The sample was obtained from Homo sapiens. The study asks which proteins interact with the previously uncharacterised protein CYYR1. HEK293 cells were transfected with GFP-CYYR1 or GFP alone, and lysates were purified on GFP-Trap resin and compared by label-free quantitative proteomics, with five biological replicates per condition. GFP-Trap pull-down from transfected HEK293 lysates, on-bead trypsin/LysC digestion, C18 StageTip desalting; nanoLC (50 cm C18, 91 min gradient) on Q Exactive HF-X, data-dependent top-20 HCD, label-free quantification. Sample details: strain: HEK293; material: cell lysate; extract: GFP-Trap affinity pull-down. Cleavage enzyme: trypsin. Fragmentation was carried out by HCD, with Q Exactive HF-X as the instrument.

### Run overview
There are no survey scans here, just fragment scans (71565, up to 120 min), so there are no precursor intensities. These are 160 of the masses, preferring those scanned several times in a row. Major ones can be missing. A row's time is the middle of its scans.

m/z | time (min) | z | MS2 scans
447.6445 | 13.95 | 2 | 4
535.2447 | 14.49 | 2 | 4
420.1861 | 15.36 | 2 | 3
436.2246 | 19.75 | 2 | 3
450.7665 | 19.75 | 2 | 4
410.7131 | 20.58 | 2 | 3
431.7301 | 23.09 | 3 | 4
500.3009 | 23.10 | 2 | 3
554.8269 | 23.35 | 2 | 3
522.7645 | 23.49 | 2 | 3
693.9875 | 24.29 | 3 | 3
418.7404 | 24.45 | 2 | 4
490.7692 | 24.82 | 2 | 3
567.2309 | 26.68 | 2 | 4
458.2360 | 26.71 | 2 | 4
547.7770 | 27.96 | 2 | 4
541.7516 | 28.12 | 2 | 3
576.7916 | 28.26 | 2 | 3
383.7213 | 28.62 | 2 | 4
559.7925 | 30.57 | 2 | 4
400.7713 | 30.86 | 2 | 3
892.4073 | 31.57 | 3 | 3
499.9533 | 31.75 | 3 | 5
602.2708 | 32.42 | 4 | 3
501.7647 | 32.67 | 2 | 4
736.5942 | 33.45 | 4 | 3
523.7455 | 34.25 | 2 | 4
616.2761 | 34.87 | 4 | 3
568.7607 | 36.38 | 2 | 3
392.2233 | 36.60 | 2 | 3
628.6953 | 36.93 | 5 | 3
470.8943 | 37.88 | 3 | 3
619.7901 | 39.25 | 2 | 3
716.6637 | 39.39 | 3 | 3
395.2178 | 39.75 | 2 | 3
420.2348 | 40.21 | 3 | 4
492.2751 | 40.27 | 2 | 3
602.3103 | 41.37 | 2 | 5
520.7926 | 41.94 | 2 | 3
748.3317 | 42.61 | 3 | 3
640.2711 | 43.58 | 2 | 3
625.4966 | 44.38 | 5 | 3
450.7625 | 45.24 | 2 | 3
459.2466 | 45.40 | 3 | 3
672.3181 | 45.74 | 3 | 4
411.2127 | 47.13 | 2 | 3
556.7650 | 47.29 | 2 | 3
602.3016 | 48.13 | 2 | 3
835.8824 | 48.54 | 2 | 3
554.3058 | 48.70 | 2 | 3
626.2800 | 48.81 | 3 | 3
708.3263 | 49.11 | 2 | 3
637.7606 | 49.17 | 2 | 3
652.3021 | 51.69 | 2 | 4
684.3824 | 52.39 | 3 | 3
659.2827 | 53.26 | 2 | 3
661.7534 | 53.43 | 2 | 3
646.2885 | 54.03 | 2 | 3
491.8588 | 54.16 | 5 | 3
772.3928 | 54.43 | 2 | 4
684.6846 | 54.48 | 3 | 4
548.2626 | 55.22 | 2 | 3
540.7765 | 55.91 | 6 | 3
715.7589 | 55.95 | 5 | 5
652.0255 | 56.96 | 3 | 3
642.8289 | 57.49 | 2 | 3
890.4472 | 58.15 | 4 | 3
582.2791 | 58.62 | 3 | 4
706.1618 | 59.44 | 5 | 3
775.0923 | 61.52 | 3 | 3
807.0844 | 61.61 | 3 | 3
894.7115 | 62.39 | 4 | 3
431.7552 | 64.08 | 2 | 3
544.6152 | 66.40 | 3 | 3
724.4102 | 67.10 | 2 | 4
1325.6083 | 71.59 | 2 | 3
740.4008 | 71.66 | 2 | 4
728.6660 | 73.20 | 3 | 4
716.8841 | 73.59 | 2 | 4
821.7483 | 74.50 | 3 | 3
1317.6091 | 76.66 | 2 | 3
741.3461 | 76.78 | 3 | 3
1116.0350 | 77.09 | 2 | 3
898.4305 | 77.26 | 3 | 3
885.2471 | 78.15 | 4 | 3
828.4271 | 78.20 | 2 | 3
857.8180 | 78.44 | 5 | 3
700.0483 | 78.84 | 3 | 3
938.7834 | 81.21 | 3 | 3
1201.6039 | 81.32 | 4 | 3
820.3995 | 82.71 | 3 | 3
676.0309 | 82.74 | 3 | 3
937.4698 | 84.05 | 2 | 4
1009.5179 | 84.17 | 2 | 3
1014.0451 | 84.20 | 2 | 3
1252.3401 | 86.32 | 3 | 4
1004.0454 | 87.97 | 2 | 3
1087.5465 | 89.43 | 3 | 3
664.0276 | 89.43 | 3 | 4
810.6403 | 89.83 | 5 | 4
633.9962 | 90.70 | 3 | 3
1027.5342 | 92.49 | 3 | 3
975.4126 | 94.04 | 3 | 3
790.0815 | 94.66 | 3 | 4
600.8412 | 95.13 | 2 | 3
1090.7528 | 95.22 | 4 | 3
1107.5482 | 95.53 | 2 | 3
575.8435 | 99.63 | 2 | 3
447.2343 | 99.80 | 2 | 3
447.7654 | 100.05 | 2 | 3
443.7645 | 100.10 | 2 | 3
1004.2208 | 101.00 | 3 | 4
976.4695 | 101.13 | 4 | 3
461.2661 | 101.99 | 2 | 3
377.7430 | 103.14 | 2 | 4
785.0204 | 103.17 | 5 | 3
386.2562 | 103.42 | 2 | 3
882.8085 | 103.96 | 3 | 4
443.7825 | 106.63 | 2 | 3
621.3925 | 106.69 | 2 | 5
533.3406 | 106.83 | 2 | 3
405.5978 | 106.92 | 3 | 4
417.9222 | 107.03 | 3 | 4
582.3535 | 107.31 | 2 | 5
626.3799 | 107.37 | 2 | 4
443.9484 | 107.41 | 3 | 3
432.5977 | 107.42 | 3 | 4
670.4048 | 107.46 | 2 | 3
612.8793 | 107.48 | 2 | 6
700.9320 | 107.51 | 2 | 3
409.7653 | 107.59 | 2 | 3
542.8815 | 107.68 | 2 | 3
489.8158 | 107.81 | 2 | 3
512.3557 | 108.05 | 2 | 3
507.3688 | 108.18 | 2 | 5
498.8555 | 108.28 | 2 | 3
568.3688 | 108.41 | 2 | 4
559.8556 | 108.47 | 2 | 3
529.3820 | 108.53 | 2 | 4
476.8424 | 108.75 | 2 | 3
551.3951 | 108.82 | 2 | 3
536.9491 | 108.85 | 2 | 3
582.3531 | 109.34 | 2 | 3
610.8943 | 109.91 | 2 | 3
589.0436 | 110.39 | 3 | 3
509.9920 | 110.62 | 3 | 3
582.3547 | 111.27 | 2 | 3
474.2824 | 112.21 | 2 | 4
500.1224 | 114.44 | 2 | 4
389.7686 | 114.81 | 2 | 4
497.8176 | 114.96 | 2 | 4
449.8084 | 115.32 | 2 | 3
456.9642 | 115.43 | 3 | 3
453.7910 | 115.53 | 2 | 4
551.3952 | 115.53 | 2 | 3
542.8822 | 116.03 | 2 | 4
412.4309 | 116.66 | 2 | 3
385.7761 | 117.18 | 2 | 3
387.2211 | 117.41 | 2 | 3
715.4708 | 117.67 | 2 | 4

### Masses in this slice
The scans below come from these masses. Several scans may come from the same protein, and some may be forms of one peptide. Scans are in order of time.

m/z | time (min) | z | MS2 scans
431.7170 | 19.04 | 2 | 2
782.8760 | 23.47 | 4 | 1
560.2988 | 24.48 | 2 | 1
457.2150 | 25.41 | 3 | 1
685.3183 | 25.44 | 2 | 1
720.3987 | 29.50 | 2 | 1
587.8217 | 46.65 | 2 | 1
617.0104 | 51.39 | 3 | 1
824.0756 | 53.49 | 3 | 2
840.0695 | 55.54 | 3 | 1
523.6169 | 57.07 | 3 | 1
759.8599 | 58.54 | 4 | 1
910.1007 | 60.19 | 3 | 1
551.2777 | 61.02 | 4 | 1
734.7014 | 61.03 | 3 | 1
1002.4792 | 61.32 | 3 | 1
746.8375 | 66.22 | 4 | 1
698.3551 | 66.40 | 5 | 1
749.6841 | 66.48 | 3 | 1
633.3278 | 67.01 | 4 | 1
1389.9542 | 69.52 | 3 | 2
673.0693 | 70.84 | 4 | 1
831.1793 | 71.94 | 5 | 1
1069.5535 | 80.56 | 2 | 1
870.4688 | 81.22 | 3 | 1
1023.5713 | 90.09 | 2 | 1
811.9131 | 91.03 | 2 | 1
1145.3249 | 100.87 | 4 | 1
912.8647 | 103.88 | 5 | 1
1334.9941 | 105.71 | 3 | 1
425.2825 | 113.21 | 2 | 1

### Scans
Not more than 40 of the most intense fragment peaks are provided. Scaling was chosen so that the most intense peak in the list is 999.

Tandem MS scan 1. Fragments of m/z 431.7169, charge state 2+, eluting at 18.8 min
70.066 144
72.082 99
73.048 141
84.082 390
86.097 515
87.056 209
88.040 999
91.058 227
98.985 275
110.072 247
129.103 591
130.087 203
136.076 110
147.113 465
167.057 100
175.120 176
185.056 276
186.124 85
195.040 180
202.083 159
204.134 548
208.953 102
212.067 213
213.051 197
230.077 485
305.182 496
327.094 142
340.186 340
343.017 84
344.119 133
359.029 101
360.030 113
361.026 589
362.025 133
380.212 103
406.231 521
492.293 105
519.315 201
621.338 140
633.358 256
Peak identities: 147.11 is y1, 204.13 is y2, 305.18 is y3, 406.23 is y4, 519.32 is y5, 633.36 is y6, 230.08 is b2, 344.12 is b3, 129.10 is y1-H2O, 130.09 is y1-NH3, 186.12 is y2-H2O, 212.07 is b2-H2O, 213.05 is b2-NH3, 327.09 is b3-NH3, 88.04 is a1, 202.08 is a2, 84.08 is imm K-NH3, 86.10 is imm L/I, 87.06 is imm N
Candidate sequences:
#1 DNNLTTGK (prob. 0.50)
#2 DNNITTGK (prob. 0.50)
Mass alone cannot separate the I and L versions.
From: CTP synthase 1 (CTPS1, P17812) (or a close relative)

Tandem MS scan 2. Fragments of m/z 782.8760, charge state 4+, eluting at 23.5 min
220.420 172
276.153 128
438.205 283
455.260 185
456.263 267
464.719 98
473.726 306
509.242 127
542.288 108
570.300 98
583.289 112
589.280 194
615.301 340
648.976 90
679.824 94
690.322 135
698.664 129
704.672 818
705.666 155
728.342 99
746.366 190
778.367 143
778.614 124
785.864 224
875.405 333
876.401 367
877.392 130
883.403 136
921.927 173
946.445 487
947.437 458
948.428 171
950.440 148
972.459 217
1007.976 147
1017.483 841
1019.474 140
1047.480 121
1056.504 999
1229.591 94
Peak identities: 276.15 is y2, 589.28 is y5, 690.32 is y6, 876.40 is y8, 947.44 is y9, 1229.59 is y12, 615.30 is y12^2, 679.82 is y13^2, 785.86 is y15^2, 921.93 is y18^2, 972.46 is y19^2, 1007.98 is y20^2, 1056.50 is y21^2, 704.67 is y21^3, 728.34 is y22^3, 746.37 is b8, 875.41 is b9, 438.21 is b9^2, 946.45 is b10, 473.73 is b10^2, 1017.48 is b11, 509.24 is b11^2, 950.44 is b20^2, 464.72 is b10-H2O^2, 778.37 is precursor-H2O^4, 778.61 is precursor-NH3^4, 542.29 is internal PATGSK
Candidate sequences:
#1 KGEGTTTAEAAPATGSKPDEPGKAGETPSEEK (prob. 0.90)
From: Neuromodulin (GAP43, P17677)

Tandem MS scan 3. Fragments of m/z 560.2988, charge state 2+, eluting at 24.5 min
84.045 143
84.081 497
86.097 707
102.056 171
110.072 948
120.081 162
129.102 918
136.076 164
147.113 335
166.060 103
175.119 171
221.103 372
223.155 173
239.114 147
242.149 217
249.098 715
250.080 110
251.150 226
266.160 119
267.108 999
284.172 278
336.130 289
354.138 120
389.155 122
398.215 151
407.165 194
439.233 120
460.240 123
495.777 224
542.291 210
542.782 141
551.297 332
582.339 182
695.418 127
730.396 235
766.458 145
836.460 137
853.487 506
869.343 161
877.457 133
Peak identities: 147.11 is y1, 284.17 is y2, 398.22 is y3, 582.34 is y5, 695.42 is y6, 766.46 is y7, 853.49 is y8, 495.78 is y9^2, 267.11 is b2, 354.14 is b3, 129.10 is y1-H2O, 266.16 is y2-H2O, 836.46 is y8-NH3, 249.10 is b2-H2O, 336.13 is b3-H2O, 407.17 is b4-H2O, 102.06 is a1, 239.11 is a2, 551.30 is precursor-H2O^2, 84.05 is imm E-H2O, 84.08 is imm K-NH3, 86.10 is imm L/I, 110.07 is imm H
Candidate sequences:
#1 EHSALAINHK (prob. 0.99)
From: CTP synthase 1 (CTPS1, P17812) (or a close relative)

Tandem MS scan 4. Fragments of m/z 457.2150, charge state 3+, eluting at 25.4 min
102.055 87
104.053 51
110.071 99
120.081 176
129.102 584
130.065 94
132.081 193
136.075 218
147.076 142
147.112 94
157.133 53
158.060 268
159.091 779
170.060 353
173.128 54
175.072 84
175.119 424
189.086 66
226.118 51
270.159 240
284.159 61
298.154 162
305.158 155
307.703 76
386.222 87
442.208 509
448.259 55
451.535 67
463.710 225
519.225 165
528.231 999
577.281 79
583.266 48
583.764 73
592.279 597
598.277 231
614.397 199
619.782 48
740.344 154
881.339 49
Peak identities: 175.12 is y1, 305.16 is y4^2, 463.71 is y7^2, 528.23 is y8^2, 592.28 is y9^2, 519.23 is y8-H2O^2, 583.76 is y9-NH3^2, 298.15 is b2-NH3, 451.54 is precursor-NH3^3, 102.06 is imm E, 104.05 is imm M, 136.08 is imm Y, 159.09 is imm W
Candidate sequences:
#1 WKEMADRYDR (prob. 0.99)
From: CTP synthase 1 (CTPS1, P17812)

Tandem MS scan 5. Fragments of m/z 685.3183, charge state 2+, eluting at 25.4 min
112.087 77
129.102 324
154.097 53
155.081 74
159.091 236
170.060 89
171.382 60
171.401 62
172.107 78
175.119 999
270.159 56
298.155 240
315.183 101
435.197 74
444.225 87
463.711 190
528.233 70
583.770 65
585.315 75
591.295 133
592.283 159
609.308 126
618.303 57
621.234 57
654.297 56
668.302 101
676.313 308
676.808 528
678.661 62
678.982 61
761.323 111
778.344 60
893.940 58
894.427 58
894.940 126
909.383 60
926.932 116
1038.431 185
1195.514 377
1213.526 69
The same neutral mass as scan 4, in a different charge state and at about the same time. Shared peaks include that scan's y1, y7^2, y8^2 and y9^2.
Peak identities: 175.12 is y1, 609.31 is y4, 463.71 is y7^2, 528.23 is y8^2, 592.28 is y9^2, 315.18 is b2, 444.23 is b3, 761.32 is b6, 1195.51 is b9, 435.20 is y3-H2O, 591.30 is y4-H2O, 778.34 is y6-NH3, 909.38 is y7-NH3, 1038.43 is y8-NH3, 583.77 is y9-NH3^2, 298.16 is b2-NH3, 676.31 is precursor-H2O^2, 676.81 is precursor-NH3^2, 112.09 is imm R-NH3, 159.09 is imm W
Candidate sequences:
#1 WKEMADRYDR (prob. 0.99)
From: CTP synthase 1 (CTPS1, P17812)

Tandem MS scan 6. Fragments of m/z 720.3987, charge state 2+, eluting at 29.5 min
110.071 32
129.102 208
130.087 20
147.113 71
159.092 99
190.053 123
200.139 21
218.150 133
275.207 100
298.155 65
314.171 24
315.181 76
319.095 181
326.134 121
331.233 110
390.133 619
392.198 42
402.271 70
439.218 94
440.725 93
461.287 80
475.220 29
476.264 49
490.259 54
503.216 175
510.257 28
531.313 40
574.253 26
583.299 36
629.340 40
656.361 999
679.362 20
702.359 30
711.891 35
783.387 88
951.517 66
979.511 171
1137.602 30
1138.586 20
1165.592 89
Peak identities: 147.11 is y1, 275.21 is y2, 461.29 is y3, 783.39 is b6, 392.20 is b6^2, 440.73 is b7^2, 979.51 is b8, 490.26 is b8^2, 1165.59 is b9, 583.30 is b9^2, 129.10 is y1-H2O, 130.09 is y1-NH3, 951.52 is a8, 1137.60 is a9, 711.89 is precursor-NH3^2, 110.07 is imm H, 159.09 is imm W
Candidate sequences:
#1 HRFEVNPVWKK (prob. 0.99)
From: CTP synthase 1 (CTPS1, P17812)

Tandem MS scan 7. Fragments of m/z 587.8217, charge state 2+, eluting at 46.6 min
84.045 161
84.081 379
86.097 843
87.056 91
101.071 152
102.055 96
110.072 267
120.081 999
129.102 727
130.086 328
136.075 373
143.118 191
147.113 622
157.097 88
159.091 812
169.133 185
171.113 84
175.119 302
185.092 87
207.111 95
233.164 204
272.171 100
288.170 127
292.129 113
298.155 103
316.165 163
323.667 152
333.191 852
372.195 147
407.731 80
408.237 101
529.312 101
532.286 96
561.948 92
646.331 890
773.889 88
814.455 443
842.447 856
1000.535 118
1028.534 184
Peak identities: 147.11 is y1, 333.19 is y2, 529.31 is y4, 532.29 is b4, 646.33 is b5, 323.67 is b5^2, 372.20 is b6^2, 842.45 is b7, 1028.53 is b8, 129.10 is y1-H2O, 130.09 is y1-NH3, 316.17 is y2-NH3, 814.46 is a7, 1000.54 is a8, 84.05 is imm E-H2O, 84.08 is imm K-NH3, 87.06 is imm N, 102.06 is imm E, 120.08 is imm F, 159.09 is imm W
Candidate sequences:
#1 RFEVNPVWK (prob. 0.99)
From: CTP synthase 1 (CTPS1, P17812)

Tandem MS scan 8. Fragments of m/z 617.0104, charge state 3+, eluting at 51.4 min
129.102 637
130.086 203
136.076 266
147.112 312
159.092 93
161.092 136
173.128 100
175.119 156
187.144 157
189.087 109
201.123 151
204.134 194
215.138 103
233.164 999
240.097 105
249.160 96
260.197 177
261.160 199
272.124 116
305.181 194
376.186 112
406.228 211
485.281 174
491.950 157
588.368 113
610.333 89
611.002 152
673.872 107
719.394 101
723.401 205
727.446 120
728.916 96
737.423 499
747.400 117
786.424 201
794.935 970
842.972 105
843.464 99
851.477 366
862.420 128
Peak identities: 147.11 is y1, 204.13 is y2, 305.18 is y3, 406.23 is y4, 747.40 is y7, 862.42 is y8, 737.42 is y13^2, 491.95 is y13^3, 794.94 is y14^2, 851.48 is y15^2, 261.16 is b2, 376.19 is b3, 129.10 is y1-H2O, 130.09 is y1-NH3, 728.92 is y13-NH3^2, 786.42 is y14-NH3^2, 233.16 is a2, 611.00 is precursor-H2O^3, 187.14 is internal LT-CO, 215.14 is internal LT
Candidate sequences:
#1 FLDIRLTKDNNLTTGK (prob. 0.99)
From: CTP synthase 1 (CTPS1, P17812)

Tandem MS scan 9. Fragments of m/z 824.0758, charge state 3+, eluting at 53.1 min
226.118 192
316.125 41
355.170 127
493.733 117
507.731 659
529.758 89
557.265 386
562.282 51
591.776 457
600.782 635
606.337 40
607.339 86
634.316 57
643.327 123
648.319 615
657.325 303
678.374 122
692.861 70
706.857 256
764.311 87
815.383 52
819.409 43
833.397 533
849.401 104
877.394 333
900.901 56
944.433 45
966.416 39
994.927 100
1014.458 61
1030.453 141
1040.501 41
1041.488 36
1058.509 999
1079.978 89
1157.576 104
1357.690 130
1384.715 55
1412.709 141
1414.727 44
Peak identities: 562.28 is y5, 833.40 is y8, 1058.51 is y10, 529.76 is y10^2, 1157.58 is y11, 1357.69 is y13, 764.31 is b6, 877.39 is b7, 1014.46 is b8, 507.73 is b8^2, 557.27 is b9^2, 600.78 is b10^2, 657.33 is b11^2, 1412.71 is b12, 706.86 is b12^2, 819.41 is b14^2, 815.38 is y8-H2O, 944.43 is y9-NH3, 1040.50 is y10-H2O, 1041.49 is y10-NH3, 591.78 is b10-H2O^2, 648.32 is b11-H2O^2, 849.40 is a7, 1384.72 is a12, 226.12 is internal PQ
Candidate sequences:
#1 RENFCNIHVSLVPQPSSTGEQK (prob. 0.90)
From: CTP synthase 1 (CTPS1, P17812)

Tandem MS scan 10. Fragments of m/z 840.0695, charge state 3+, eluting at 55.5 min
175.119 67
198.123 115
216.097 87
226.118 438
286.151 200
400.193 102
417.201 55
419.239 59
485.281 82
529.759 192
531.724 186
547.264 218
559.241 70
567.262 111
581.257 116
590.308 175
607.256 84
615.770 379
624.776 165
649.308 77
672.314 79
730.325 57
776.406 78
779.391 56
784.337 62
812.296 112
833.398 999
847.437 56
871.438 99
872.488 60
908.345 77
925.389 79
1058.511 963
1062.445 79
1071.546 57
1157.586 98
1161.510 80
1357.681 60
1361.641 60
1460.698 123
Against scan 9, the neutral mass is about 47.98 Da heavier. Shared peaks include scan 9's y8, y10, y10^2, y11 and y13. Moved by the same mass, divided by the ion's charge: scan 9's b6 to 812.30, b7 to 925.39, b8 to 1062.45, b8^2 to 531.72, b9^2 to 581.26.
Peak identities: 649.31 is y6, 833.40 is y8, 417.20 is y8^2, 1058.51 is y10, 529.76 is y10^2, 1157.59 is y11, 1357.68 is y13, 286.15 is b2, 400.19 is b3, 547.26 is b4, 812.30 is b6, 925.39 is b7, 1062.45 is b8, 531.72 is b8^2, 1161.51 is b9, 581.26 is b9^2, 624.78 is b10^2, 1361.64 is b11, 1460.70 is b12, 779.39 is b13^2, 908.35 is b7-NH3, 615.77 is b10-H2O^2, 672.31 is b11-H2O^2, 198.12 is internal PQ-CO, 226.12 is internal PQ
Candidate sequences:
#1 RENFC(triox)NIHVSLVPQPSSTGEQK (prob. 0.85)
#2 other (prob. 0.15)
From: CTP synthase 1 (CTPS1, P17812)

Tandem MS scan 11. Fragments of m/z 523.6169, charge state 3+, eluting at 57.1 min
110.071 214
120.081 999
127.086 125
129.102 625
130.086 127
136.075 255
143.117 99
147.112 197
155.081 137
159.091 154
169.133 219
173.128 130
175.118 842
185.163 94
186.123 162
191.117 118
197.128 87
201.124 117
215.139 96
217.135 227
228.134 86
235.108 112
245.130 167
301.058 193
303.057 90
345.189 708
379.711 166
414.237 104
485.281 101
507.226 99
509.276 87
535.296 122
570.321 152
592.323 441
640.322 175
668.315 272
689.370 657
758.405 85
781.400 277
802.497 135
Peak identities: 175.12 is y1, 535.30 is y5, 592.32 is y6, 689.37 is y7, 345.19 is y7^2, 668.32 is b7, 781.40 is b8, 640.32 is a7, 127.09 is internal PG-CO, 155.08 is internal PG, 169.13 is internal VP-CO, 197.13 is internal VP, 110.07 is imm H, 120.08 is imm F
Candidate sequences:
#1 LCSAHGVLVPGGFGVR (prob. 0.90)
From: CTP synthase 1 (CTPS1, P17812)

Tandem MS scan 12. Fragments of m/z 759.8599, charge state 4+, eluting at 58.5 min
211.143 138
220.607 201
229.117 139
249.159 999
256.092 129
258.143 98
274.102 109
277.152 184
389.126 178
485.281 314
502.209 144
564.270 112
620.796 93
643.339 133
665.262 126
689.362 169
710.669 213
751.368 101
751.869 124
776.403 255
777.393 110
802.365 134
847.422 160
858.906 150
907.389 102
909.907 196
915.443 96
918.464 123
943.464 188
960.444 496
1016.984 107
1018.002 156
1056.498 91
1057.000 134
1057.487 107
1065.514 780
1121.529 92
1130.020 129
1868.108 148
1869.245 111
Peak identities: 564.27 is y4, 802.37 is y12^2, 909.91 is y14^2, 960.44 is y15^2, 1016.98 is y16^2, 1065.51 is y17^2, 710.67 is y17^3, 1130.02 is y18^2, 277.15 is b2, 665.26 is b6, 907.39 is b8, 258.14 is y2-NH3, 1056.50 is y17-H2O^2, 1057.00 is y17-NH3^2, 1121.53 is y18-NH3^2, 249.16 is a2, 211.14 is internal PI, 229.12 is internal ID, 274.10 is internal DSA, 389.13 is internal DSAD
Candidate sequences:
#1 YIDSADLEPITSQEEPVRYHEAW(diox)QK (prob. 0.40)
#2 other (prob. 0.60)
From: CTP synthase 1 (CTPS1, P17812), if the peptide is right

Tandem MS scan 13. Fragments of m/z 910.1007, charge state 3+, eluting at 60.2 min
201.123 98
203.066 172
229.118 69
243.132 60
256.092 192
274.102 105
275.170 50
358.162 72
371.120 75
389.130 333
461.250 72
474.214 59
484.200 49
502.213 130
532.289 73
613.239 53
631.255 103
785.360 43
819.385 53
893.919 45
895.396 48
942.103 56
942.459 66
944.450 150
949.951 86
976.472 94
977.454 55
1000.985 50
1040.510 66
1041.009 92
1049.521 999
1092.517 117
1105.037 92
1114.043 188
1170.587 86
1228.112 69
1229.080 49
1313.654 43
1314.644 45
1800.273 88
Peak identities: 275.17 is y2, 461.25 is y3, 532.29 is y4, 1313.65 is y10, 893.92 is y14^2, 944.45 is y15^2, 1000.99 is y16^2, 1049.52 is y17^2, 1114.04 is y18^2, 1170.59 is y19^2, 1228.11 is y20^2, 203.07 is b2, 274.10 is b3, 389.13 is b4, 502.21 is b5, 631.26 is b6, 1040.51 is y17-H2O^2, 1041.01 is y17-NH3^2, 1105.04 is y18-H2O^2, 256.09 is b3-H2O, 371.12 is b4-H2O, 484.20 is b5-H2O, 613.24 is b6-H2O, 201.12 is internal DL-CO, 229.12 is internal DL, 243.13 is internal LE, 358.16 is internal DLE
Candidate sequences:
#1 DSADLEPITSQEEPVRYHEAWQK (prob. 0.99)
From: CTP synthase 1 (CTPS1, P17812)

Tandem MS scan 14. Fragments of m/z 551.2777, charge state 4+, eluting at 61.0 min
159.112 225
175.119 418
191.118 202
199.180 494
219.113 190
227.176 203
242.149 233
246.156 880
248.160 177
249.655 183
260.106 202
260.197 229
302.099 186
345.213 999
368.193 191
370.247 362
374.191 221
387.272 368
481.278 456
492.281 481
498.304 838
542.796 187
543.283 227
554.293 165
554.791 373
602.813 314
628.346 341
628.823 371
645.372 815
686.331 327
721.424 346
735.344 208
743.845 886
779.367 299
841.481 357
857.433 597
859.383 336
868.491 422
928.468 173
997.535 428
Peak identities: 248.16 is y2, 345.21 is y3, 492.28 is y4, 721.42 is y6, 868.49 is y7, 997.54 is y8, 628.82 is y10^2, 686.33 is y11^2, 743.85 is y12^2, 779.37 is y13^2, 370.25 is b3, 498.30 is b4, 249.66 is b4^2, 645.37 is b5, 554.29 is y9-H2O^2, 554.79 is y9-NH3^2, 481.28 is b4-NH3, 628.35 is b5-NH3, 191.12 is internal FA-CO, 219.11 is internal FA, 242.15 is internal QI, 260.11 is internal MQ, 302.10 is internal ADD
Candidate sequences:
#1 KQIQFADDMQEFTKFPTK (prob. 0.99)
From: S-adenosylhomocysteine hydrolase-like protein 1 (AHCYL1, O43865)

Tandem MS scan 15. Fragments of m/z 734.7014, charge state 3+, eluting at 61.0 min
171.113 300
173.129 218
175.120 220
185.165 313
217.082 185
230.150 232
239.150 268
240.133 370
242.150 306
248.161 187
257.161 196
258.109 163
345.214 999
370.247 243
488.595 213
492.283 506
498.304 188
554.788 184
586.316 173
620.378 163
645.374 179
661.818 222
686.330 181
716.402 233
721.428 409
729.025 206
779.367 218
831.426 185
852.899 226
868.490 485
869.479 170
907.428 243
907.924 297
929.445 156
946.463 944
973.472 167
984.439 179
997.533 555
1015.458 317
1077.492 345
The same neutral mass as scan 14, in a different charge state and at about the same time. Recurring here: scan 14's y2, y3, y4, y6, y7, y8, y11^2 and y13^2.
Peak identities: 248.16 is y2, 345.21 is y3, 492.28 is y4, 620.38 is y5, 721.43 is y6, 868.49 is y7, 997.53 is y8, 686.33 is y11^2, 779.37 is y13^2, 852.90 is y14^2, 973.47 is y16^2, 257.16 is b2, 370.25 is b3, 498.30 is b4, 645.37 is b5, 716.40 is b6, 831.43 is b7, 946.46 is b8, 1077.49 is b9, 929.45 is b15^2, 230.15 is y2-H2O, 554.79 is y9-NH3^2, 907.92 is y15-H2O^2, 239.15 is b2-H2O, 240.13 is b2-NH3, 729.03 is precursor-NH3^3, 242.15 is internal QI, 258.11 is internal QE
Candidate sequences:
#1 KQIQFADDMQEFTKFPTK (prob. 0.99)
From: S-adenosylhomocysteine hydrolase-like protein 1 (AHCYL1, O43865)

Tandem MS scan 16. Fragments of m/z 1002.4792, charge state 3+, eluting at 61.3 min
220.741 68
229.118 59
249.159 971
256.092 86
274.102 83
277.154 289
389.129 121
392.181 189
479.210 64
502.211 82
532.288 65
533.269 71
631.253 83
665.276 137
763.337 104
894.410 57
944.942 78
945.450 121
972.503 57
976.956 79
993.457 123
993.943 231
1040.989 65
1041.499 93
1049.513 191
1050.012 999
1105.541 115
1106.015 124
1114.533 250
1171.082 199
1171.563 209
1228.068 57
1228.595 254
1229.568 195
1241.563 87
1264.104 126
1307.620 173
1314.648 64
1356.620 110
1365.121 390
Peak identities: 533.27 is y4, 1314.65 is y10, 894.41 is y14^2, 944.94 is y15^2, 1050.01 is y17^2, 1114.53 is y18^2, 1171.08 is y19^2, 1228.60 is y20^2, 1264.10 is y21^2, 1307.62 is y22^2, 1365.12 is y23^2, 277.15 is b2, 392.18 is b3, 479.21 is b4, 665.28 is b6, 1041.50 is y17-NH3^2, 1106.02 is y18-NH3^2, 1228.07 is b21-H2O^2, 1356.62 is b23-H2O^2, 249.16 is a2, 229.12 is internal ID, 256.09 is internal DSA-H2O, 274.10 is internal DSA, 389.13 is internal DSAD, 945.45 is y15^2 13C
Candidate sequences:
#1 YIDSADLEPITSQEEPVRYHEAWQ(deam)K (prob. 0.75)
#2 YIDSADLEPITSQ(deam)EEPVRYHEAWQK (prob. 0.05)
#3 other (prob. 0.20)
Same sequence; the site is what is uncertain.
From: CTP synthase 1 (CTPS1, P17812), if the peptide is right

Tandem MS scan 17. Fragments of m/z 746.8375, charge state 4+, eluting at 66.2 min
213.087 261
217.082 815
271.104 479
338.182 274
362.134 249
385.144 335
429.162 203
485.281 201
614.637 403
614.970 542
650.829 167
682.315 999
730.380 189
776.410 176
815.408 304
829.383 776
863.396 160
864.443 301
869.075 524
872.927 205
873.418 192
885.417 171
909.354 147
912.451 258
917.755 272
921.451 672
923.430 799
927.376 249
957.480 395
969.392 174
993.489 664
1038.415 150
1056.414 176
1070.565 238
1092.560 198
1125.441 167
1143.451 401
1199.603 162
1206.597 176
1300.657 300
Peak identities: 271.10 is y2, 385.14 is y3, 682.32 is y6, 829.38 is y7, 957.48 is y8, 1070.57 is y9, 1199.60 is y10, 1300.66 is y11, 650.83 is y11^2, 815.41 is y14^2, 872.93 is y15^2, 921.45 is y16^2, 614.64 is y16^3, 869.08 is y24^3, 923.43 is y25^3, 217.08 is b2, 969.39 is b9, 1056.41 is b10, 1143.45 is b11, 912.45 is y16-H2O^2, 362.13 is b3-H2O, 1038.42 is b10-H2O, 1125.44 is b11-H2O, 213.09 is internal PD, 429.16 is internal PDSE, 614.97 is y16^3 13C
Candidate sequences:
#1 DTYSDRSGSSSPDSEITELKFPSINHD (prob. 0.99)
From: CTP synthase 1 (CTPS1, P17812)

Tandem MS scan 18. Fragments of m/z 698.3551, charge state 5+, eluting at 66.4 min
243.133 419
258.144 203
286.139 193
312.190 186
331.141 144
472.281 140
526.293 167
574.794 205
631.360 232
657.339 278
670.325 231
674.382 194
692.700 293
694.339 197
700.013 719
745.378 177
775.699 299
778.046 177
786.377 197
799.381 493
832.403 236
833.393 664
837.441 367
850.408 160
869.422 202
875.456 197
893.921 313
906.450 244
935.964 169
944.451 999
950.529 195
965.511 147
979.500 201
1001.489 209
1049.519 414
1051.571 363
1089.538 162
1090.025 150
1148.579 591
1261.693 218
Relative to scan 13, the neutral mass is about 759.46 Da heavier. Shared peaks include that scan's y14^2, y15^2 and y17^2. Moved by the same mass: that scan's b4 to 1148.58 (b10 here).
Peak identities: 657.34 is y10^2, 786.38 is y12^2, 850.41 is y13^2, 893.92 is y14^2, 944.45 is y15^2, 1049.52 is y17^2, 700.01 is y17^3, 243.13 is b2, 1148.58 is b10, 574.79 is b10^2, 258.14 is y2-NH3, 312.19 is internal PIT
Candidate sequences:
#1 LEIKYIDSADLEPITSQEEPVRYHEAWQK (prob. 0.90)
From: CTP synthase 1 (CTPS1, P17812)
Probable second peptide in the scan: HSQFIGYPITLYLEKER (3+, m/z 698.70): 670.33 is b6, 674.38 is y5, 833.39 is b7, 837.44 is y6, 950.53 is y7, 1051.57 is y8

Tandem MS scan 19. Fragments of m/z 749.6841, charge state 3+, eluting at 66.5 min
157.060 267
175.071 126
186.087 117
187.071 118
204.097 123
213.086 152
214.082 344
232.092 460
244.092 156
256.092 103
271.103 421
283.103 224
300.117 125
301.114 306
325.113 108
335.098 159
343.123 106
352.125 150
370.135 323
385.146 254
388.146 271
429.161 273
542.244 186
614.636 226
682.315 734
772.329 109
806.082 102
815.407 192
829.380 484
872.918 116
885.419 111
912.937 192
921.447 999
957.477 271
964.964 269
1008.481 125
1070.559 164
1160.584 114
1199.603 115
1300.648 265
Compared with scan 17, the neutral mass is about 737.29 Da lighter. The peaks in common include that scan's y7, y8, y9, y10, y11, y14^2, y15^2 and y16^2.
Peak identities: 271.10 is y2, 385.15 is y3, 682.32 is y6, 829.38 is y7, 957.48 is y8, 1070.56 is y9, 1199.60 is y10, 1300.65 is y11, 815.41 is y14^2, 872.92 is y15^2, 921.45 is y16^2, 964.96 is y17^2, 1008.48 is y18^2, 232.09 is b3, 912.94 is y16-NH3^2, 214.08 is b3-H2O, 301.11 is b4-H2O, 388.15 is b5-H2O, 204.10 is a3, 157.06 is internal SS-H2O, 175.07 is internal SS, 213.09 is internal PD, 300.12 is internal SPD, 429.16 is internal PDSE, 542.24 is internal PDSEI
Candidate sequences:
#1 SGSSSPDSEITELKFPSINHD (prob. 0.99)
From: CTP synthase 1 (CTPS1, P17812)

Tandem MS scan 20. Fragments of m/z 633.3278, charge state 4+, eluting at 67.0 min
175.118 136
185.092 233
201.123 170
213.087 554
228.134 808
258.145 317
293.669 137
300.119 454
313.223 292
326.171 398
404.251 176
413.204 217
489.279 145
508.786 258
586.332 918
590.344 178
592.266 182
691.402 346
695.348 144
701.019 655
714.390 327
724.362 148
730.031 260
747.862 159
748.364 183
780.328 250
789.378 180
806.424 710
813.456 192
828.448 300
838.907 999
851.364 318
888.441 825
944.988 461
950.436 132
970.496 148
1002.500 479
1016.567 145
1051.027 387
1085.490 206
Peak identities: 404.25 is y3, 590.34 is y5, 691.40 is y6, 806.42 is y7, 1016.57 is y9, 508.79 is y9^2, 228.13 is b3, 258.15 is y2-H2O, 300.12 is internal SPD, 326.17 is internal PDL, 413.20 is internal LSPD
Candidate sequences:
#1 GLGLSPDLVVCRCSNPLDTSVKEK (prob. 0.90)
From: CTP synthase 1 (CTPS1, P17812)

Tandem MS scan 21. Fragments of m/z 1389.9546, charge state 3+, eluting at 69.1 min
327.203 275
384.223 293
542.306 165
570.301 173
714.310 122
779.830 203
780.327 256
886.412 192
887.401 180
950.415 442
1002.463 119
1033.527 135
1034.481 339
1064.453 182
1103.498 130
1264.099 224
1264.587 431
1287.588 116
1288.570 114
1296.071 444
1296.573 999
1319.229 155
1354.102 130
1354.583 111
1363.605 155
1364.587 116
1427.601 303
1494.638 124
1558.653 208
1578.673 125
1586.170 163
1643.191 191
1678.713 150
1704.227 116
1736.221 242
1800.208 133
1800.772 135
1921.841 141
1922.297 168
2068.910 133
Peak identities: 950.42 is y9, 1064.45 is y10, 1427.60 is y13, 714.31 is y13^2, 1558.65 is y14, 779.83 is y14^2, 1034.48 is y19^2, 327.20 is b3, 384.22 is b4, 570.30 is b5, 886.41 is y9-CH4SO, 1363.61 is y13-CH4SO, 1287.59 is y24-NH3^2, 542.31 is a5, 780.33 is y14^2 13C
Candidate sequences:
#1 NVLGWQDANSTEFDPTTSHPVVVDMPEHNPGQM(ox)GGTMR (prob. 0.35)
#2 NVLGWQDANSTEFDPTTSHPVVVDMPEHNPGQMGGTM(ox)R (prob. 0.25)
#3 other (prob. 0.40)
Same sequence; the site is what is uncertain.
From: CTP synthase 1 (CTPS1, P17812), if the peptide is right

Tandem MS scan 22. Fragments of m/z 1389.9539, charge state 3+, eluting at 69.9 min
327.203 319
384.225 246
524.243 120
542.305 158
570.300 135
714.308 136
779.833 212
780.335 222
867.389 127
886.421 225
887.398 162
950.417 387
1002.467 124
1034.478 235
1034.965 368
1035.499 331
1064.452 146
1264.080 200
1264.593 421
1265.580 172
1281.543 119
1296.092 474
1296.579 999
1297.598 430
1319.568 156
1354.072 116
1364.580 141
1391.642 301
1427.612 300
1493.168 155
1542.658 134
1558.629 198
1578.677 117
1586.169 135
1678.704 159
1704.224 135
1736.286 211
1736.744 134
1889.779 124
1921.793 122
Peak identities: 950.42 is y9, 1064.45 is y10, 1427.61 is y13, 714.31 is y13^2, 1558.63 is y14, 779.83 is y14^2, 1034.48 is y19^2, 1296.09 is y24^2, 327.20 is b3, 384.23 is b4, 570.30 is b5, 886.42 is y9-CH4SO, 1002.47 is y19-CH4SO^2, 867.39 is b8-NH3, 1297.60 is b12-H2O, 1296.58 is b24-H2O^2, 542.31 is a5, 524.24 is internal PTTSH, 780.34 is y14^2 13C
Candidate sequences:
#1 NVLGWQDANSTEFDPTTSHPVVVDMPEHNPGQM(ox)GGTMR (prob. 0.35)
#2 NVLGWQDANSTEFDPTTSHPVVVDMPEHNPGQMGGTM(ox)R (prob. 0.20)
#3 other (prob. 0.45)
Same sequence; the site is what is uncertain.
From: CTP synthase 1 (CTPS1, P17812), if the peptide is right

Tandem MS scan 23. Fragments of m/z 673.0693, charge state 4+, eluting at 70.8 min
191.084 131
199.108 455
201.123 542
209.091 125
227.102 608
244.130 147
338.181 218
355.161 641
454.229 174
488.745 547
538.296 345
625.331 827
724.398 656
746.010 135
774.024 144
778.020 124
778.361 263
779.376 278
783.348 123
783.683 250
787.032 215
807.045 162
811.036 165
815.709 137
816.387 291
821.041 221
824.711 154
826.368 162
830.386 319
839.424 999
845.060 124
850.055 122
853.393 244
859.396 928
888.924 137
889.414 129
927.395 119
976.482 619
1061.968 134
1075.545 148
Peak identities: 338.18 is y2, 538.30 is y4, 625.33 is y5, 724.40 is y6, 839.42 is y7, 976.48 is y8, 488.75 is y8^2, 1075.55 is y9, 830.39 is y21^3, 859.40 is y22^3, 201.12 is b2, 927.40 is b8-H2O, 199.11 is internal PE-CO, 209.09 is internal E(-h2o)P, 227.10 is internal PE, 355.16 is internal PEQ, 454.23 is internal PEQV
Candidate sequences:
#1 ISM(ox)FCHVE(-h2o)PEQVICVHDVSSIYR (prob. 0.25)
#2 ISM(ox)FCHVEPE(-h2o)QVICVHDVSSIYR (prob. 0.05)
#3 IS(-h2o)M(ox)FCHVEPEQVICVHDVSSIYR (prob. 0.05)
#4 other (prob. 0.65)
Same sequence; the site is what is uncertain.
From: CTP synthase 1 (CTPS1, P17812), if the peptide is right

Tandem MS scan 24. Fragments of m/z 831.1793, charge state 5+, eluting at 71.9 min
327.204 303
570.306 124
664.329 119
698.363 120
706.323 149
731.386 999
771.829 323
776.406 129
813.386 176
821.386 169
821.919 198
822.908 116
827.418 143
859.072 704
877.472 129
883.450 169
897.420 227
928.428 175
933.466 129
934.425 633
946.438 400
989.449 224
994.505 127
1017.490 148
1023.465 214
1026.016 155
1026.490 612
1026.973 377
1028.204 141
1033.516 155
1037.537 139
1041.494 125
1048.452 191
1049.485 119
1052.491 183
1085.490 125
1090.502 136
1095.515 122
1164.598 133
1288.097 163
Peak identities: 934.43 is y9, 1048.45 is y10, 706.32 is y13^2, 771.83 is y14^2, 928.43 is y17^2, 1026.49 is y19^2, 1288.10 is y24^2, 859.07 is y24^3, 897.42 is y25^3, 946.44 is y26^3, 989.45 is y27^3, 327.20 is b3, 570.31 is b5, 698.36 is b6, 813.39 is b7, 1085.49 is b10, 1017.49 is y19-H2O^2, 1090.50 is b20-H2O^2
Candidate sequences:
#1 NVLGWQDANSTEFDPTTSHPVVVDMPEHNPGQMGGTMR (prob. 0.90)
From: CTP synthase 1 (CTPS1, P17812)

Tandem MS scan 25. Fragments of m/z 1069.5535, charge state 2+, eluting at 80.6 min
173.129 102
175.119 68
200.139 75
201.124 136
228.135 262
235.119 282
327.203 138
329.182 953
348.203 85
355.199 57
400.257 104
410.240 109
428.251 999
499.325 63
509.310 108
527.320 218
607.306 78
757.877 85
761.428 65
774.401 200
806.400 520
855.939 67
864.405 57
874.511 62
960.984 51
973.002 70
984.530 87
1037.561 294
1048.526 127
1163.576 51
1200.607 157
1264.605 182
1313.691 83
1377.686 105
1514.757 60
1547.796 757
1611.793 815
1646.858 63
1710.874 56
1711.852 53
Peak identities: 175.12 is y1, 607.31 is y4, 864.41 is y6, 1048.53 is y8, 1264.61 is y10, 1377.69 is y11, 1514.76 is y12, 757.88 is y12^2, 1611.79 is y13, 806.40 is y13^2, 1710.87 is y14, 855.94 is y14^2, 201.12 is b2, 329.18 is b3, 428.25 is b4, 527.32 is b5, 761.43 is b7, 874.51 is b8, 984.53 is y8-CH4SO, 1200.61 is y10-CH4SO, 1313.69 is y11-CH4SO, 1547.80 is y13-CH4SO, 774.40 is y13-CH4SO^2, 1646.86 is y14-CH4SO, 960.98 is y16-NH3^2, 410.24 is b4-H2O, 509.31 is b5-H2O, 173.13 is a2, 400.26 is a4, 499.33 is a5, 1037.56 is precursor-CH4SO^2, 200.14 is internal VQ-CO, 228.14 is internal VQ, 235.12 is internal PH, 327.20 is internal VQV, 348.20 is internal PHI
Candidate sequences:
#1 TVQVVPHITDAIQEWVM(ox)R (prob. 0.99)
From: CTP synthase 1 (CTPS1, P17812)

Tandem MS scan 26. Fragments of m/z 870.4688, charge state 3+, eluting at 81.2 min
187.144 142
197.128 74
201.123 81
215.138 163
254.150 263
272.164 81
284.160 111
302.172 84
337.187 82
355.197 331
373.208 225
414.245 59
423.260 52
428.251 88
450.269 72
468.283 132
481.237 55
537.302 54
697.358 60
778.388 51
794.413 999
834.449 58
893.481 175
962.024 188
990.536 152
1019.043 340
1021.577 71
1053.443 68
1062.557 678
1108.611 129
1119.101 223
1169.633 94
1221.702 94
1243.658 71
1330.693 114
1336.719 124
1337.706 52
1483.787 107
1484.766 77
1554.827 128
Peak identities: 414.25 is y4, 697.36 is y7, 794.41 is y8, 893.48 is y9, 1021.58 is y10, 1108.61 is y11, 1221.70 is y12, 1336.72 is y13, 1483.79 is y14, 1554.83 is y15, 834.45 is y16^2, 962.02 is y19^2, 990.54 is y20^2, 1019.04 is y21^2, 1062.56 is y22^2, 1119.10 is y23^2, 272.16 is b3, 373.21 is b4, 1169.63 is b25^2, 254.15 is b3-H2O, 355.20 is b4-H2O, 468.28 is b5-H2O, 187.14 is internal LT-CO, 197.13 is internal VP, 201.12 is internal SL, 215.14 is internal LT, 284.16 is internal SLT-H2O, 302.17 is internal SLT
Candidate sequences:
#1 ASLTLSGGPSALAFDLSKVPGPEAAPR (prob. 0.99)
From: Protein PAXX (PAXX, Q9BUH6)

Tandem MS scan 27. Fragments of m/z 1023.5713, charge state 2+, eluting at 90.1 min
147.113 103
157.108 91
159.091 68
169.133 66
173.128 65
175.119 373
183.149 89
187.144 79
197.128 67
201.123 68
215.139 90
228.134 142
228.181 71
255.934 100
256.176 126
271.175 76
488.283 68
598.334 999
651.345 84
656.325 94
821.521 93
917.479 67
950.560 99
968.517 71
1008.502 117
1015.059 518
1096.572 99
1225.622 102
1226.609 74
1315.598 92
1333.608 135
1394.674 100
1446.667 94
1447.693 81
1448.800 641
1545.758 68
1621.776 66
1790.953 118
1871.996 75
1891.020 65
Peak identities: 175.12 is y1, 598.33 is y4, 968.52 is y8, 1096.57 is y9, 1225.62 is y10, 1790.95 is y15, 256.18 is b2, 821.52 is b7, 950.56 is b8, 1448.80 is b13, 1872.00 is b16, 157.11 is y1-H2O, 271.18 is y2-NH3, 228.18 is a2, 1015.06 is precursor-NH3^2, 169.13 is internal VP-CO, 197.13 is internal VP
Candidate sequences:
#1 RVPLLLEEQGVVDYFLR (prob. 0.90)
From: CTP synthase 1 (CTPS1, P17812)

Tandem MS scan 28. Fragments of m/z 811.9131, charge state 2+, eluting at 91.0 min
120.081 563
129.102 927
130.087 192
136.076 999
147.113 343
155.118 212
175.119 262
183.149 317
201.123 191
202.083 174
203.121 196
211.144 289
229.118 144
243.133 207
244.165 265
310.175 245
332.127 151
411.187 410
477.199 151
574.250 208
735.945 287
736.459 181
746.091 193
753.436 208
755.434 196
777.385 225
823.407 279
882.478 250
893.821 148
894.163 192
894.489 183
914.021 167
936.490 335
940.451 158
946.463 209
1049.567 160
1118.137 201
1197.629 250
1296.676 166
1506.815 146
Peak identities: 175.12 is y1, 823.41 is y7, 936.49 is y8, 1049.57 is y9, 411.19 is b4, 574.25 is b5, 136.08 is imm Y
Candidate sequences:
#1 (pyro)-QGIEYILSNQGYVR (prob. 0.90)
From: Inverted formin-2 (INF2, Q27J81)

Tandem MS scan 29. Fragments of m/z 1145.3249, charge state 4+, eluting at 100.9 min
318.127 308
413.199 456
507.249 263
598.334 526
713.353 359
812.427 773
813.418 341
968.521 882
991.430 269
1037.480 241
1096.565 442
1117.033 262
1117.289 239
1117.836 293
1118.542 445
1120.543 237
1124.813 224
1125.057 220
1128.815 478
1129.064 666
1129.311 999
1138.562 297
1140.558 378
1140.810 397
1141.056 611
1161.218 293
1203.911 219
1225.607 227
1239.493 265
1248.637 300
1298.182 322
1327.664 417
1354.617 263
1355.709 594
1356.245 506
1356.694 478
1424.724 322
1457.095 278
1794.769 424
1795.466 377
Against scan 27, this peptide measures about 2532.14 Da heavier. Shared peaks include that scan's y4, y8, y9 and y10.
Peak identities: 598.33 is y4, 713.35 is y5, 812.43 is y6, 968.52 is y8, 1096.57 is y9, 1225.61 is y10, 1298.18 is y22^2, 1355.71 is y23^2, 1118.54 is b29^3, 1327.66 is b35^3, 1129.31 is precursor-CH4SO^4, 1140.81 is precursor-H2O^4, 1141.06 is precursor-NH3^4
Candidate sequences:
#1 ISM(ox)FCHVEPEQVICVHDVSSIYRVPLLLEEQGVVDYFLR (prob. 0.60)
#2 other (prob. 0.40)
From: CTP synthase 1 (CTPS1, P17812), if the peptide is right

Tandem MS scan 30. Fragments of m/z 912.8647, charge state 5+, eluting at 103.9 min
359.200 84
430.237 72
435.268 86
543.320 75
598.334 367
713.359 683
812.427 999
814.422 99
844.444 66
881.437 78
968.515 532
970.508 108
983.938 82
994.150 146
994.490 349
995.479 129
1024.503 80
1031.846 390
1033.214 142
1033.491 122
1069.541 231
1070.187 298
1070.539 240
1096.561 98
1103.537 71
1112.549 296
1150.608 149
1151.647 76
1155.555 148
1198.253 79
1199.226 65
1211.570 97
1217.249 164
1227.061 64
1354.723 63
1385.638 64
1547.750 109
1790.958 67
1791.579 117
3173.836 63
Peak identities: 435.27 is y3, 598.33 is y4, 713.36 is y5, 812.43 is y6, 968.52 is y8, 1096.56 is y9, 1790.96 is y15, 994.15 is b26^3, 1031.85 is b27^3, 1069.54 is b28^3, 1112.55 is b29^3, 1155.56 is b30^3, 1198.25 is b31^3, 1217.25 is b32^3, 994.49 is b26^3 13C
Candidate sequences:
#1 ISM(ox)FCHVEPEQVICVHD(-h2o)VSSIYRVPLLLEEQGVVDYFLR (prob. 0.05)
#2 ISM(ox)FCHVE(-h2o)PEQVICVHDVSSIYRVPLLLEEQGVVDYFLR (prob. 0.05)
#3 ISM(ox)FCHVEPE(-h2o)QVICVHDVSSIYRVPLLLEEQGVVDYFLR (prob. 0.05)
#4 IS(-h2o)M(ox)FCHVEPEQVICVHDVSSIYRVPLLLEEQGVVDYFLR (prob. 0.05)
#5 other (prob. 0.80)
Same sequence; the site is what is uncertain.
From: CTP synthase 1 (CTPS1, P17812), if the peptide is right

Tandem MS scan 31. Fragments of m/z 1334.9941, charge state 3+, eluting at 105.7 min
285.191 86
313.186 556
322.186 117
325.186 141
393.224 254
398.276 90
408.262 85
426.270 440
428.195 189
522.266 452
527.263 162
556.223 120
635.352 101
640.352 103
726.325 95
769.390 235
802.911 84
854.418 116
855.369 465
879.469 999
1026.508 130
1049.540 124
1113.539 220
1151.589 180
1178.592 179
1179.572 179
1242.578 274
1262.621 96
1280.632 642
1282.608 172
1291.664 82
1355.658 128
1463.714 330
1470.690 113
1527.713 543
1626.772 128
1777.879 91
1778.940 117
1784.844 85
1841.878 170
Peak identities: 322.19 is y2, 393.22 is y3, 522.27 is y4, 635.35 is y5, 879.47 is y7, 1026.51 is y8, 1113.54 is y9, 1242.58 is y10, 1355.66 is y11, 1470.69 is y12, 1527.71 is y13, 1626.77 is y14, 1784.84 is y16, 1841.88 is y17, 313.19 is b3, 426.27 is b4, 1151.59 is b11, 1280.63 is b12, 1049.54 is y9-CH4SO, 1291.66 is y11-CH4SO, 1463.71 is y13-CH4SO, 1777.88 is y17-CH4SO, 408.26 is b4-H2O, 1262.62 is b12-H2O, 285.19 is a3, 398.28 is a4, 325.19 is internal PQV, 428.20 is internal PQVC, 527.26 is internal PQVCV, 556.22 is internal PVDED, 640.35 is internal PQVCVI
Candidate sequences:
#1 QALIPVDEDGLEPQVCVIELGGTVGDIESM(ox)PFIEAFR (prob. 0.99)
From: CTP synthase 1 (CTPS1, P17812)

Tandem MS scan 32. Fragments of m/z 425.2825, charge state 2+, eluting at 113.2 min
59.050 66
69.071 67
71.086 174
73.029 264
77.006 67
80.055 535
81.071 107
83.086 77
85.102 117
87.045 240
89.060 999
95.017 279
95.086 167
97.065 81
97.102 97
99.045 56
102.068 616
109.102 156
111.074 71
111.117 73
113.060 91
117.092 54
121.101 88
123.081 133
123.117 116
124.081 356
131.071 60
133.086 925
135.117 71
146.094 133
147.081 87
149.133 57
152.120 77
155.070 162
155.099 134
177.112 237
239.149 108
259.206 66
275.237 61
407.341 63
Peak identities: -
Candidate sequences: unknown

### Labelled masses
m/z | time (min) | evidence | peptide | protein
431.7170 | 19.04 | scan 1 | DNNLTTGK (I or L uncertain) | CTPS1 (or a close relative)
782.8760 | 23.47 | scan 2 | KGEGTTTAEAAPATGSKPDEPGKAGETPSEEK | GAP43
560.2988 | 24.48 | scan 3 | EHSALAINHK | CTPS1 (or a close relative)
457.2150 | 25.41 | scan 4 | WKEMADRYDR | CTPS1
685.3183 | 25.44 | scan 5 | WKEMADRYDR | CTPS1
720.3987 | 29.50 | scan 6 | HRFEVNPVWKK | CTPS1
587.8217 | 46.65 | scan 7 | RFEVNPVWK | CTPS1
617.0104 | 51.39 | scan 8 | FLDIRLTKDNNLTTGK | CTPS1
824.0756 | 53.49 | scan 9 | RENFCNIHVSLVPQPSSTGEQK | CTPS1
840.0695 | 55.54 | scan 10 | RENFC(triox)NIHVSLVPQPSSTGEQK | CTPS1
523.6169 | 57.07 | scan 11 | LCSAHGVLVPGGFGVR | CTPS1
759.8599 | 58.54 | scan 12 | YIDSADLEPITSQEEPVRYHEAW(diox)QK (only a guess) | CTPS1, if the peptide is right
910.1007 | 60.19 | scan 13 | DSADLEPITSQEEPVRYHEAWQK | CTPS1
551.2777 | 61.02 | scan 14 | KQIQFADDMQEFTKFPTK | AHCYL1
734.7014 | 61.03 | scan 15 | KQIQFADDMQEFTKFPTK | AHCYL1
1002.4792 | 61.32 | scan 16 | YIDSADLEPITSQEEPVRYHEAWQ(deam)K (uncertain) | CTPS1, if the peptide is right
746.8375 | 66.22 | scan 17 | DTYSDRSGSSSPDSEITELKFPSINHD | CTPS1
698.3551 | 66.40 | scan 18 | LEIKYIDSADLEPITSQEEPVRYHEAWQK | CTPS1
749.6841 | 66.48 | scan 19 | SGSSSPDSEITELKFPSINHD | CTPS1
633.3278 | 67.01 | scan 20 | GLGLSPDLVVCRCSNPLDTSVKEK | CTPS1
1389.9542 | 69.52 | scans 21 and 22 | NVLGWQDANSTEFDPTTSHPVVVDMPEHNPGQM(ox)GGTMR (only a guess) | CTPS1, if the peptide is right
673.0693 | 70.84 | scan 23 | ISM(ox)FCHVE(-h2o)PEQVICVHDVSSIYR (only a guess) | CTPS1, if the peptide is right
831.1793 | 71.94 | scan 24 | NVLGWQDANSTEFDPTTSHPVVVDMPEHNPGQMGGTMR | CTPS1
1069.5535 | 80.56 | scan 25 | TVQVVPHITDAIQEWVM(ox)R | CTPS1
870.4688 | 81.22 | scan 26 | ASLTLSGGPSALAFDLSKVPGPEAAPR | PAXX
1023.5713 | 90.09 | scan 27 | RVPLLLEEQGVVDYFLR | CTPS1
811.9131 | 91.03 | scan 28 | (pyro)-QGIEYILSNQGYVR | INF2
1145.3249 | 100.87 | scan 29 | ISM(ox)FCHVEPEQVICVHDVSSIYRVPLLLEEQGVVDYFLR (uncertain) | CTPS1, if the peptide is right
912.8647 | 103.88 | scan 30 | ISM(ox)FCHVEPEQVICVHD(-h2o)VSSIYRVPLLLEEQGVVDYFLR (only a guess) | CTPS1, if the peptide is right
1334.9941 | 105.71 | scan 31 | QALIPVDEDGLEPQVCVIELGGTVGDIESM(ox)PFIEAFR | CTPS1
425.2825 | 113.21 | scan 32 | unlabelled | -

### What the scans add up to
- Scans 1, 3, 4, 5, 6, 7, 8, 9, 10, 11, 13, 17, 18, 19, 20, 24, 25, 27 and 31: 17 peptides of CTP synthase 1 (CTPS1, P17812). These scans cover residues 77-92, 110-164, 172-193, 206-229, 252-268, 285-294, 322-376, 412-449, 480-490 and 565-591 of its 591 residues. 2 of the peptides could also come from a close relative. Scans 12, 16, 21, 22, 23, 29 and 30 may belong here too.